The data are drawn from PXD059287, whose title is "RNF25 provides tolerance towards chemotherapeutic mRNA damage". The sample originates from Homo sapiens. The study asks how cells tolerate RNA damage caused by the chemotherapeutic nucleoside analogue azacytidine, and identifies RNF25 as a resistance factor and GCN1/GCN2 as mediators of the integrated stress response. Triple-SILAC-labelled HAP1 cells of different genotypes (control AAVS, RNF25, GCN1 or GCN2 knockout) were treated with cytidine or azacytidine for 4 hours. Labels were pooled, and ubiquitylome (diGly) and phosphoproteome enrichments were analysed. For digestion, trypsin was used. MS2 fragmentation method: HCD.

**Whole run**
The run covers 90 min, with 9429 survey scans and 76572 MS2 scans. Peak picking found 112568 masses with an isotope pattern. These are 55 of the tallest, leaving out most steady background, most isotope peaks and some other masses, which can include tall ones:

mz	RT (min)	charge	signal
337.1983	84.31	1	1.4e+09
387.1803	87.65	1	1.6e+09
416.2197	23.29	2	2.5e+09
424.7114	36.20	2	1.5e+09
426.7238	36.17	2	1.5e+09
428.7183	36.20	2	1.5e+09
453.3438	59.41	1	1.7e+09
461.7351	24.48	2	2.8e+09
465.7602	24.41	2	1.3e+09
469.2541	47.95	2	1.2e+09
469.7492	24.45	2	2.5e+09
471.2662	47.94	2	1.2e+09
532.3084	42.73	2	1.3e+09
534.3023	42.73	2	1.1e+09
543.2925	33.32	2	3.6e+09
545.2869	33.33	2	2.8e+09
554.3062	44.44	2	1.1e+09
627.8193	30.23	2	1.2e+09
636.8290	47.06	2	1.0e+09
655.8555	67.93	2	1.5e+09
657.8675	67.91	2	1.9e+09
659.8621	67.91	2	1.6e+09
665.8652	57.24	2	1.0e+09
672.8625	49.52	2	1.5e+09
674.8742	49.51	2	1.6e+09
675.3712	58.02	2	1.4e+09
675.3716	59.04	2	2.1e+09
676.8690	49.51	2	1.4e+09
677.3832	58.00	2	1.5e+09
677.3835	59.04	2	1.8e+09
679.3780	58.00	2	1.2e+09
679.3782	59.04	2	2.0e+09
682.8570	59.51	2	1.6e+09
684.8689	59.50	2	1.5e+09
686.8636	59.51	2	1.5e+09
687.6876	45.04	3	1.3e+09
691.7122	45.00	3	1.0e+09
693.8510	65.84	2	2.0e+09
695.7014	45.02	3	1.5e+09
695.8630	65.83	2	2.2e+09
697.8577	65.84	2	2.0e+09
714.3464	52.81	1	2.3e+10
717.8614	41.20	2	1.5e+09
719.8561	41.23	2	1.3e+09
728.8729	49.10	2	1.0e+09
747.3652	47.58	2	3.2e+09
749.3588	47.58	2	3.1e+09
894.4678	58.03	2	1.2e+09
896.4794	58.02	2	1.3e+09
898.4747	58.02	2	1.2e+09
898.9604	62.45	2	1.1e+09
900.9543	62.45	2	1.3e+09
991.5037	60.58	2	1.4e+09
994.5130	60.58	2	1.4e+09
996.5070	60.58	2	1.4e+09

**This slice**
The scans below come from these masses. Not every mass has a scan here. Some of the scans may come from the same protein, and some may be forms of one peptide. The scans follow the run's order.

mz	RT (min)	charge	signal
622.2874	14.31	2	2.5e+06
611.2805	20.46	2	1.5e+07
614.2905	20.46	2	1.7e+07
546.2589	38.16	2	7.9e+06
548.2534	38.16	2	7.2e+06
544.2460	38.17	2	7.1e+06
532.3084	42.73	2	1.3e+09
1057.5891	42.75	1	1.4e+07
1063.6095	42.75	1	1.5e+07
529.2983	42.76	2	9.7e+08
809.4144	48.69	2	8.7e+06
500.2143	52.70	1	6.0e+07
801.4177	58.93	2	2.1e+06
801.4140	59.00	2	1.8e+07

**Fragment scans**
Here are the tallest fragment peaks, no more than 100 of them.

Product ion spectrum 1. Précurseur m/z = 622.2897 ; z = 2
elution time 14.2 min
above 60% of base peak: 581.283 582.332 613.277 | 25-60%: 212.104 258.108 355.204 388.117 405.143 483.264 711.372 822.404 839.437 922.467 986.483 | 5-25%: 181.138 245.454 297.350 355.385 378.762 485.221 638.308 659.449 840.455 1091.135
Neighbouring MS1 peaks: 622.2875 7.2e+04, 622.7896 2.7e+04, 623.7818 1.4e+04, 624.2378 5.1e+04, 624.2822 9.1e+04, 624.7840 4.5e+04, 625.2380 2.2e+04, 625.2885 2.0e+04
Assignments: y1 (181.138), y3 (355.204), y4 (483.264), y5 (582.332), y6 (711.372), y7 (839.437), y8 (986.483), b2 (258.108), b3 (405.143), y7-NH3 (822.404), y8-CH4SO (922.467), y8-NH3++ (485.221), b3-NH3 (388.117), prec-H2O++ (613.277)
Proposed peptide: QEM(ox)QEVQSSR(+6), 0.99
From: Heterogeneous nuclear ribonucleoproteins A2/B1 (HNRNPA2B1, P22626)

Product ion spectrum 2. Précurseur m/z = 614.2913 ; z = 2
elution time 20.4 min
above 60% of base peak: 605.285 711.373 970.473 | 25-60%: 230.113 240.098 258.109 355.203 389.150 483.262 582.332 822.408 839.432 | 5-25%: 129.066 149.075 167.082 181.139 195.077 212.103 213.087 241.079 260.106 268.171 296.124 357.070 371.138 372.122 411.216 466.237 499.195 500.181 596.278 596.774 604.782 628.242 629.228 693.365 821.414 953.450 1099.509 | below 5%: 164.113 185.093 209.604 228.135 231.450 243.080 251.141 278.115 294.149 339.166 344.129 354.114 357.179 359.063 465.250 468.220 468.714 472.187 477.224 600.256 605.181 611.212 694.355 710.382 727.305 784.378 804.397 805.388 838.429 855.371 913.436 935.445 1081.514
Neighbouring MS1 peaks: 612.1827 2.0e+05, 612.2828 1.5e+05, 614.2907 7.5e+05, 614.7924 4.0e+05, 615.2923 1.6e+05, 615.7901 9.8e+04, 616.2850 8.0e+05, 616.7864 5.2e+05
Compared with scan 1, this peptide measures about 16.00 Da lighter. The peaks in common include scan 1's b2, y1, y3, y4, y5, y6 and y7. Moved by the same mass: scan 1's b3 to 389.150, y8 to 970.473.
Assignments: y1 (181.139), y2 (268.171), y3 (355.203), y4 (483.262), y5 (582.332), y6 (711.373), y7 (839.432), y8 (970.473), y9 (1099.509), b2 (258.109), b3 (389.150), y1-NH3 (164.113), y4-H2O (465.250), y4-NH3 (466.237), y6-H2O (693.365), y7-H2O (821.414), y7-NH3 (822.408), y7-H2O++ (411.216), y8-NH3 (953.450), y8-NH3++ (477.224), y9-H2O (1081.514), b2-H2O (240.098), b2-NH3 (241.079), b3-H2O (371.138), b3-NH3 (372.122), b4-H2O (499.195), b4-NH3 (500.181), b5-H2O (628.242), b5-NH3 (629.228), b6-H2O (727.305), b7-H2O (855.371), a2 (230.113), prec-H2O++ (605.285), int. VQ (228.135), int. MQ (260.106), int. QEV-H2O (339.166), int. QEV (357.179)
Proposed peptide: QEMQEVQSSR(+6), 0.99
From: Heterogeneous nuclear ribonucleoproteins A2/B1 (HNRNPA2B1, P22626)

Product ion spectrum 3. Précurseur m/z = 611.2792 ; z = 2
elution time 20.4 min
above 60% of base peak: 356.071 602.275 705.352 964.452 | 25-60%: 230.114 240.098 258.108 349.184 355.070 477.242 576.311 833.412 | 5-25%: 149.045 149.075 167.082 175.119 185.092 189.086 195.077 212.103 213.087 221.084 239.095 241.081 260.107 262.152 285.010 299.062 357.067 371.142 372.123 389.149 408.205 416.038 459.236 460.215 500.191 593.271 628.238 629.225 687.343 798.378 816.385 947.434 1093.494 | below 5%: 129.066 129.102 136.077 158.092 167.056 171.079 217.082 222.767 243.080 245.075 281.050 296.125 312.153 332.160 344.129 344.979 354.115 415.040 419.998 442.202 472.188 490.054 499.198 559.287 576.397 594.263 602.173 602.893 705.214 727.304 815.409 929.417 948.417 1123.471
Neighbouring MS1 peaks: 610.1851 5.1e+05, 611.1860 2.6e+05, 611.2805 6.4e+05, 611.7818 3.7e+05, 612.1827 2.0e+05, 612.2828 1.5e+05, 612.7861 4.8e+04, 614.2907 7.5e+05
Against scan 2, this peptide measures about 6.02 Da lighter. The peaks in common include scan 2's b2 and b3. Moved by the same mass: that scan's y1 to 175.119, y2 to 262.152, y3 to 349.184, y4 to 477.242, y5 to 576.311.
Assignments: y1 (175.119), y2 (262.152), y3 (349.184), y4 (477.242), y5 (576.311), y6 (705.352), y7 (833.412), y8 (964.452), y9 (1093.494), b2 (258.108), b3 (389.149), y1-NH3 (158.092), y3-NH3 (332.160), y4-H2O (459.236), y4-NH3 (460.215), y5-NH3 (559.287), y6-H2O (687.343), y7-NH3 (816.385), y7-H2O++ (408.205), y8-NH3 (947.434), b2-H2O (240.098), b2-NH3 (241.081), b3-H2O (371.142), b3-NH3 (372.123), b4-H2O (499.198), b5-H2O (628.238), b5-NH3 (629.225), b6-H2O (727.304), a2 (230.114), prec-H2O++ (602.275), int. MQ (260.107)
Proposed peptide: QEMQEVQSSR, 0.99
From: Heterogeneous nuclear ribonucleoproteins A2/B1 (HNRNPA2B1, P22626)

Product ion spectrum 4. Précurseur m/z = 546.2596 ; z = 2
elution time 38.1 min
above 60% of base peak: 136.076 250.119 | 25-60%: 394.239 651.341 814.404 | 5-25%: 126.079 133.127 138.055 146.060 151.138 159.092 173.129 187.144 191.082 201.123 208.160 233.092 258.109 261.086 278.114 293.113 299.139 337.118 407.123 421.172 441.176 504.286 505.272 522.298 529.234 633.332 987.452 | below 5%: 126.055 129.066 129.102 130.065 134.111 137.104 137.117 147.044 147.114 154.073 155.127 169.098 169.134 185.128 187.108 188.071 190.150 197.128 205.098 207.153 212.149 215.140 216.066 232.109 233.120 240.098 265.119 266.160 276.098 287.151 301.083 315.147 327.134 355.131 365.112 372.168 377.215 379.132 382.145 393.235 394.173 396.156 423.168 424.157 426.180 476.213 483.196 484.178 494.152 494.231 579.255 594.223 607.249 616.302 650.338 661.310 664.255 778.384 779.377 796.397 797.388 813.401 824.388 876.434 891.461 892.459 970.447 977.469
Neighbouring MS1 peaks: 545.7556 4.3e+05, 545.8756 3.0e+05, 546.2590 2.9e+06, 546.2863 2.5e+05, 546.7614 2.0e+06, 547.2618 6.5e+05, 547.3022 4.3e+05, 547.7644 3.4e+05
Assignments: y1 (151.138), y2 (208.160), y3 (394.239), y4 (522.298), y5 (651.341), y6 (814.404), y7 (977.469), b2 (278.114), b3 (441.176), y1-H2O (133.127), y1-NH3 (134.111), y2-H2O (190.150), y3-NH3 (377.215), y4-H2O (504.286), y4-NH3 (505.272), y5-H2O (633.332), y6-H2O (796.397), b2-NH3 (261.086), b3-H2O (423.168), a2 (250.119), int. EQ-H2O (240.098), int. EQ (258.109), int. YE-CO (265.119), int. QW-CO (287.151), int. YE (293.113), int. YY-CO (299.139), int. QW (315.147), int. YY (327.134), int. QWG (372.168), int. YEQ (421.172), int. YEQW (607.249), immonium Y (136.076), immonium W (159.092)
Proposed peptide: NYYEQWGK(+4), 0.99
From: Heterogeneous nuclear ribonucleoproteins A2/B1 (HNRNPA2B1, P22626)

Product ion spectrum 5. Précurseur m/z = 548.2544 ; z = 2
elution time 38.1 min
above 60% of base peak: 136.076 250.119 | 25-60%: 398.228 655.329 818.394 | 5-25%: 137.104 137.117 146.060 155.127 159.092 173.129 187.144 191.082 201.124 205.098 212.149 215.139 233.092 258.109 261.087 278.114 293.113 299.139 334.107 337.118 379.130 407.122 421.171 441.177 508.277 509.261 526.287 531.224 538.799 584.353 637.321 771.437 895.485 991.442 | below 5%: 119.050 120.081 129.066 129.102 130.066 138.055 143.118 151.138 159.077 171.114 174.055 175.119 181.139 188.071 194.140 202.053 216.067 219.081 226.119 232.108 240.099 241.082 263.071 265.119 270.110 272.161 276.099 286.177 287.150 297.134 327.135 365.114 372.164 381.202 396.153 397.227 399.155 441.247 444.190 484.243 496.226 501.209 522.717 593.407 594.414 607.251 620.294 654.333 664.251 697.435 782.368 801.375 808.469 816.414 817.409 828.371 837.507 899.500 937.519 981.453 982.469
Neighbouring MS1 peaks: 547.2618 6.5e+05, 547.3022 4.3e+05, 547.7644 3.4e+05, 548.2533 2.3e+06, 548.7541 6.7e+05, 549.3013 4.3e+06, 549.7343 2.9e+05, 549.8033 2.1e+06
Against scan 4, this peptide measures about 3.99 Da heavier. Shared peaks include scan 4's b2 and b3. Moved by the same mass: scan 4's y1 to 155.127, y2 to 212.149, y3 to 398.228, y4 to 526.287, y5 to 655.329.
Assignments: y1 (155.127), y2 (212.149), y3 (398.228), y4 (526.287), y5 (655.329), y6 (818.394), y7 (981.453), b2 (278.114), b3 (441.177), y1-H2O (137.117), y2-H2O (194.140), y3-NH3 (381.202), y4-H2O (508.277), y4-NH3 (509.261), y5-H2O (637.321), b2-NH3 (261.087), a2 (250.119), int. EQ-H2O (240.099), int. EQ (258.109), int. YE-CO (265.119), int. YE (293.113), int. YY-CO (299.139), int. YY (327.135), int. QWG (372.164), int. YEQ (421.171), int. EQW (444.190), int. EQWG (501.209), int. YEQW (607.251), immonium Y (136.076), immonium W (159.092)
Proposed peptide: NYYEQWGK(+8), 0.99
From: Heterogeneous nuclear ribonucleoproteins A2/B1 (HNRNPA2B1, P22626)

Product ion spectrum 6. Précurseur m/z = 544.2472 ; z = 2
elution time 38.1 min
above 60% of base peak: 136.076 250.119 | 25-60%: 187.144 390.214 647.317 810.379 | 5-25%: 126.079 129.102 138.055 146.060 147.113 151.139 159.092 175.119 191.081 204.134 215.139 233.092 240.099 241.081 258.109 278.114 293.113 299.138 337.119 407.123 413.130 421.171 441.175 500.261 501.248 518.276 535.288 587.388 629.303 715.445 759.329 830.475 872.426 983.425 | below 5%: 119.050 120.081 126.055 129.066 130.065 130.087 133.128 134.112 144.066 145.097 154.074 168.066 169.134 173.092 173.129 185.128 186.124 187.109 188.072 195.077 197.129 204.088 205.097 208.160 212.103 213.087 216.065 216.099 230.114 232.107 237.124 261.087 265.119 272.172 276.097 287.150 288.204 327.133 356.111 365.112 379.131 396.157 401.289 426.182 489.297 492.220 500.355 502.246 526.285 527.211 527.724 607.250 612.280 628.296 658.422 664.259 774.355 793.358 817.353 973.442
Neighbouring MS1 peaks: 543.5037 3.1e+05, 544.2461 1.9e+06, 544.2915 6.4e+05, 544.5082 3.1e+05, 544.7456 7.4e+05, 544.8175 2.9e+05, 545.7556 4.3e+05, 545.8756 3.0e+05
Against scan 4, this peptide measures about 4.02 Da lighter. Shared peaks include scan 4's b2 and b3. Moved by the same mass: that scan's y1 to 147.113, y2 to 204.134, y3 to 390.214, y4 to 518.276, y5 to 647.317.
Assignments: y1 (147.113), y2 (204.134), y3 (390.214), y4 (518.276), y5 (647.317), y6 (810.379), y7 (973.442), b2 (278.114), b3 (441.175), y1-H2O (129.102), y1-NH3 (130.087), y2-H2O (186.124), y2-NH3 (187.109), y4-H2O (500.261), y4-NH3 (501.248), y5-H2O (629.303), y6-NH3 (793.358), b2-NH3 (261.087), a2 (250.119), int. EQ-CO (230.114), int. EQ-H2O (240.099), int. EQ (258.109), int. YE-CO (265.119), int. YE (293.113), int. YY-CO (299.138), int. YY (327.133), int. YEQ (421.171), int. YEQW (607.250), immonium Y (136.076), immonium W (159.092)
Proposed peptide: NYYEQWGK, 0.99
From: Heterogeneous nuclear ribonucleoproteins A2/B1 (HNRNPA2B1, P22626)

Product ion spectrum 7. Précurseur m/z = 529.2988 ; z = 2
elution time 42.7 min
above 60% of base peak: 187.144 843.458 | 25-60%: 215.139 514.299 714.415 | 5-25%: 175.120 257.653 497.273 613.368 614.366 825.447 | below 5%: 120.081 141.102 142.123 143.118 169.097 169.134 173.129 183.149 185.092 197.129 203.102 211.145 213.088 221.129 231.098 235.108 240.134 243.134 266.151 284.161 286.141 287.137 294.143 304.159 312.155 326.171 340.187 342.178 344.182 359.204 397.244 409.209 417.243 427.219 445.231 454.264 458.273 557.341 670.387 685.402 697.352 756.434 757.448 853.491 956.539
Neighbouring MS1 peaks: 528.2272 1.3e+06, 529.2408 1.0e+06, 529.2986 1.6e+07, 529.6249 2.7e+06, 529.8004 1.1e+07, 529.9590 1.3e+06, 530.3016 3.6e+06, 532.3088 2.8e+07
Assignments: y1 (175.120), y2 (304.159), y3 (417.243), y4 (514.299), y4++ (257.653), y5 (613.368), y6 (714.415), y7 (843.458), y8 (956.539), b2 (215.139), b3 (344.182), b4 (445.231), y2-NH3 (287.137), y4-NH3 (497.273), y7-H2O (825.447), b2-H2O (197.129), b3-H2O (326.171), b4-H2O (427.219), a2 (187.144), int. PL-CO (183.149), int. PL (211.145), int. ET-H2O (213.088), int. ET (231.098), int. LE (243.134), int. PLE (340.187)
Proposed peptide: TLETVPLER, 0.99
From: Heterogeneous nuclear ribonucleoproteins A2/B1 (HNRNPA2B1, P22626)
Probable co-eluting peptide: TTTLSGTAPAAGVVPSR (3+, m/z 529.29): b2 (203.102), y3 (359.204), y4 (458.273), y5 (557.341), y6 (614.366), y7 (685.402), y8 (756.434), y9 (853.491)

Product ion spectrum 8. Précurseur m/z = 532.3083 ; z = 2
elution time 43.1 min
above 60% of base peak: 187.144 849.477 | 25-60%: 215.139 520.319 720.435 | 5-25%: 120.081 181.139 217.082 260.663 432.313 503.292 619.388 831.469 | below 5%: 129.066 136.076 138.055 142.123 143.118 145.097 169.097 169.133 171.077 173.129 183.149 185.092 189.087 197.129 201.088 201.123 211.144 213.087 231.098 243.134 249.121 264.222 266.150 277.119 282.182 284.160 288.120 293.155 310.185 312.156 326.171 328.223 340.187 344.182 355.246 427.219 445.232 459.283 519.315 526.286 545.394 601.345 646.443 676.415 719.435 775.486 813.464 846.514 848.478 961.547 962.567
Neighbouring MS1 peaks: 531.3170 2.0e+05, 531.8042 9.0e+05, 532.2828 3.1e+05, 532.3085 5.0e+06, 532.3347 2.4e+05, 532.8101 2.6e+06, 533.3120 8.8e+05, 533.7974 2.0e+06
Relative to scan 7, the neutral mass is about 6.02 Da heavier. Recurring here: that scan's b2, b3 and b4. Shifted by that mass, divided by the ion's charge: that scan's y1 to 181.139, y2 to 310.185, y4 to 520.319, y4++ to 260.663, y5 to 619.388.
Assignments: y1 (181.139), y2 (310.185), y4 (520.319), y4++ (260.663), y5 (619.388), y6 (720.435), y7 (849.477), y8 (962.567), b2 (215.139), b3 (344.182), b4 (445.232), y2-NH3 (293.155), y4-NH3 (503.292), y7-H2O (831.469), b2-H2O (197.129), b3-H2O (326.171), b4-H2O (427.219), b5-H2O (526.286), a2 (187.144), int. TV-CO (173.129), int. PL-CO (183.149), int. TV (201.123), int. PL (211.144), int. ET-H2O (213.087), int. ET (231.098), int. LE (243.134), int. PLE (340.187)
Proposed peptide: TLETVPLER(+6), 0.99
From: Heterogeneous nuclear ribonucleoproteins A2/B1 (HNRNPA2B1, P22626)

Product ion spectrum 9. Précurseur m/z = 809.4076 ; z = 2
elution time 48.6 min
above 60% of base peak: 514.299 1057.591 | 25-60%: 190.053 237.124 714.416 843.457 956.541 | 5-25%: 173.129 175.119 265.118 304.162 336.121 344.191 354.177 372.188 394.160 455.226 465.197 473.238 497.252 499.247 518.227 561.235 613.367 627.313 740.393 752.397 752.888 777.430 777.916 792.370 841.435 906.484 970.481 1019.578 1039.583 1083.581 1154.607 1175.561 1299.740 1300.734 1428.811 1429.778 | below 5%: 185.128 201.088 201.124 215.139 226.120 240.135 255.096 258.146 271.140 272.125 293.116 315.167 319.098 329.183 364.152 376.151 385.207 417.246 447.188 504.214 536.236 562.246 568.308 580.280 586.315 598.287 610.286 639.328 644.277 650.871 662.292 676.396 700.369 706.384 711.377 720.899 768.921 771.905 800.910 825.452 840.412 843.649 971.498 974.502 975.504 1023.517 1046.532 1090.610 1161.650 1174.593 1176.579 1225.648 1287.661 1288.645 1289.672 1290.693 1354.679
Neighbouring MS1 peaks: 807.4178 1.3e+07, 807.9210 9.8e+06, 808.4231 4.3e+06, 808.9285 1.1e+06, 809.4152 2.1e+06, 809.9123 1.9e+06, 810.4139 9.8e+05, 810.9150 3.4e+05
Compared with scan 7, the neutral mass is about 560.22 Da heavier. The peaks in common include that scan's y1, y2, y3, y4, y5, y6, y7 and y8.
Assignments: y1 (175.119), y2 (304.162), y3 (417.246), y4 (514.299), y5 (613.367), y6 (714.416), y7 (843.457), y8 (956.541), y9 (1057.591), y10 (1299.740), b1 (190.053), b2 (319.098), b3 (561.235), y7-H2O (825.452), y9-H2O (1039.583), b2-CH4SO (255.096), b4-CH4SO (598.287), b4-H2O (644.277), b6-CH4SO (840.412), int. TV-CO (173.129), int. TV (201.124), int. TL (215.139), int. K(gg)T (344.191), int. EK(gg)-H2O (354.177), int. EK(gg) (372.188), int. EK(gg)T-H2O (455.226), int. EK(gg)T (473.238), y10 iso1 (1300.734)
Proposed peptide: (ac)-M(ox)EK(gg)TLETVPLER, 0.99
From: Heterogeneous nuclear ribonucleoproteins A2/B1 (HNRNPA2B1, P22626)

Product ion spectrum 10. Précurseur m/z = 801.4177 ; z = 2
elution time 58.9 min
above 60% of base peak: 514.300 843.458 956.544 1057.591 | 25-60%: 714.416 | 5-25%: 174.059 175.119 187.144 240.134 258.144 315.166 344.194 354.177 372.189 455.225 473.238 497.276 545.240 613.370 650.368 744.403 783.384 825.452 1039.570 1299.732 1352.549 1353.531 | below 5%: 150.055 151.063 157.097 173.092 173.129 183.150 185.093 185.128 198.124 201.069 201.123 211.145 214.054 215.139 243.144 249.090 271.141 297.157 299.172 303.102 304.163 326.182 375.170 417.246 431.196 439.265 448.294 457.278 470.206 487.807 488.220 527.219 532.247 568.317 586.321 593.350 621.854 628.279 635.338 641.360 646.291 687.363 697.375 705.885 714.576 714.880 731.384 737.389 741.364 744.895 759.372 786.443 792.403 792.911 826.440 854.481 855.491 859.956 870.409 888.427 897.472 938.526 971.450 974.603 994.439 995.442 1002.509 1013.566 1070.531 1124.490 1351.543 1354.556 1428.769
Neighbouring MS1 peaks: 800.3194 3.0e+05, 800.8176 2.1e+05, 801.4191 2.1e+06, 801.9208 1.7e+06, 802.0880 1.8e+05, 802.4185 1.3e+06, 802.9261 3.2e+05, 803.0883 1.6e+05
Against scan 9, this peptide measures about 15.98 Da lighter. Recurring here: scan 9's y3, y4, y5, y6, y7, y8, y9 and y10.
Assignments: y1 (175.119), y2 (304.163), y3 (417.246), y4 (514.300), y5 (613.370), y6 (714.416), y7 (843.458), y8 (956.544), y9 (1057.591), y10 (1299.732), y10++ (650.368), y11 (1428.769), b1 (174.059), b2 (303.102), b3 (545.240), b4 (646.291), b5 (759.372), y4-NH3 (497.276), y7-H2O (825.452), y7-NH3 (826.440), y8-H2O (938.526), y10-H2O++ (641.360), y11-H2O++ (705.885), b4-H2O (628.279), b5-H2O (741.364), b6-H2O (870.409), b7-H2O (971.450), b8-H2O (1070.531), prec-H2O++ (792.403), int. TV-CO (173.129), int. PL-CO (183.150), int. TL-CO (187.144), int. TV (201.123), int. PL (211.145), int. TL (215.139), int. K(gg)T-H2O (326.182), int. K(gg)T (344.194), int. EK(gg)-H2O (354.177), int. EK(gg) (372.189), int. K(gg)TL-H2O (439.265), int. EK(gg)T-H2O (455.225), int. K(gg)TL (457.278), int. EK(gg)T (473.238), int. EK(gg)TL (586.321), prec-H2O++ iso1 (792.911)
Proposed peptide: (ac)-MEK(gg)TLETVPLER, 0.99
From: Heterogeneous nuclear ribonucleoproteins A2/B1 (HNRNPA2B1, P22626)

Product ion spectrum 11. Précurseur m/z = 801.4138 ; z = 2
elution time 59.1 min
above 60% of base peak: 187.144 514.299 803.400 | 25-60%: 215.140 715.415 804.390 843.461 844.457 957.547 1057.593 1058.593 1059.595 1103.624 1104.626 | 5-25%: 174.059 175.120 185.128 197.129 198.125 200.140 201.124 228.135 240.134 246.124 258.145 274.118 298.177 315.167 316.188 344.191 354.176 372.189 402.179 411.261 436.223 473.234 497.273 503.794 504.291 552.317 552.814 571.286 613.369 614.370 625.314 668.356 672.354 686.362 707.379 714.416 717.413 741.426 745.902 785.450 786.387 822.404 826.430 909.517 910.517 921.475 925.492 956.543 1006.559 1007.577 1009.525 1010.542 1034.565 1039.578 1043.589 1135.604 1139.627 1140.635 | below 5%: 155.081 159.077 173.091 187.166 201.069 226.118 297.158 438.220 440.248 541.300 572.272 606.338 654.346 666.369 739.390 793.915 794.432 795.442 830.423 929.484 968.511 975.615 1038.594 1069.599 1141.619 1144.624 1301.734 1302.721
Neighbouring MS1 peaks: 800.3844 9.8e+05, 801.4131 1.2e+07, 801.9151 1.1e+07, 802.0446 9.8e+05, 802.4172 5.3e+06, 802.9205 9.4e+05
The same precursor as scan 10 and at about the same time. Recurring here: scan 10's b1, y1, y4, y5, y6, y7, y8 and y9.
Assignments: y1 (175.120), y4 (514.299), y5 (613.369), y6 (714.416), y7 (843.461), y8 (956.543), y9 (1057.593), b1 (174.059), y4-NH3 (497.273), y7-NH3 (826.430), y9-H2O (1039.578)
Proposed peptide: (ac)-MEK(gg)TLETVPLER, 0.99
From: Heterogeneous nuclear ribonucleoproteins A2/B1 (HNRNPA2B1, P22626)

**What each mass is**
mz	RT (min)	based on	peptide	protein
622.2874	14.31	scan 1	QEM(ox)QEVQSSR(+6)	HNRNPA2B1
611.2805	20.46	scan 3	QEMQEVQSSR	HNRNPA2B1
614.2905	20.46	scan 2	QEMQEVQSSR(+6)	HNRNPA2B1
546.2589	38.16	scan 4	NYYEQWGK(+4)	HNRNPA2B1
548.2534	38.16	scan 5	NYYEQWGK(+8)	HNRNPA2B1
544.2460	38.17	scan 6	NYYEQWGK	HNRNPA2B1
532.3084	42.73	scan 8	TLETVPLER(+6)	HNRNPA2B1
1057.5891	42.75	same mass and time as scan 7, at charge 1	TLETVPLER	HNRNPA2B1
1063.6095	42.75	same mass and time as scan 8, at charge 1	TLETVPLER(+6)	HNRNPA2B1
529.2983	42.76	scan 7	TLETVPLER	HNRNPA2B1
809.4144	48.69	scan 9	(ac)-M(ox)EK(gg)TLETVPLER	HNRNPA2B1
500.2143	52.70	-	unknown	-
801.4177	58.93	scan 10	(ac)-MEK(gg)TLETVPLER	HNRNPA2B1
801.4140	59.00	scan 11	(ac)-MEK(gg)TLETVPLER	HNRNPA2B1

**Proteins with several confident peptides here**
- Scans 1, 2, 3, 4, 5, 6, 7, 8, 9, 10 and 11: 4 peptides of Heterogeneous nuclear ribonucleoproteins A2/B1 (HNRNPA2B1, P22626). These scans cover residues 1-12, 39-46 and 191-200 of its 353 residues.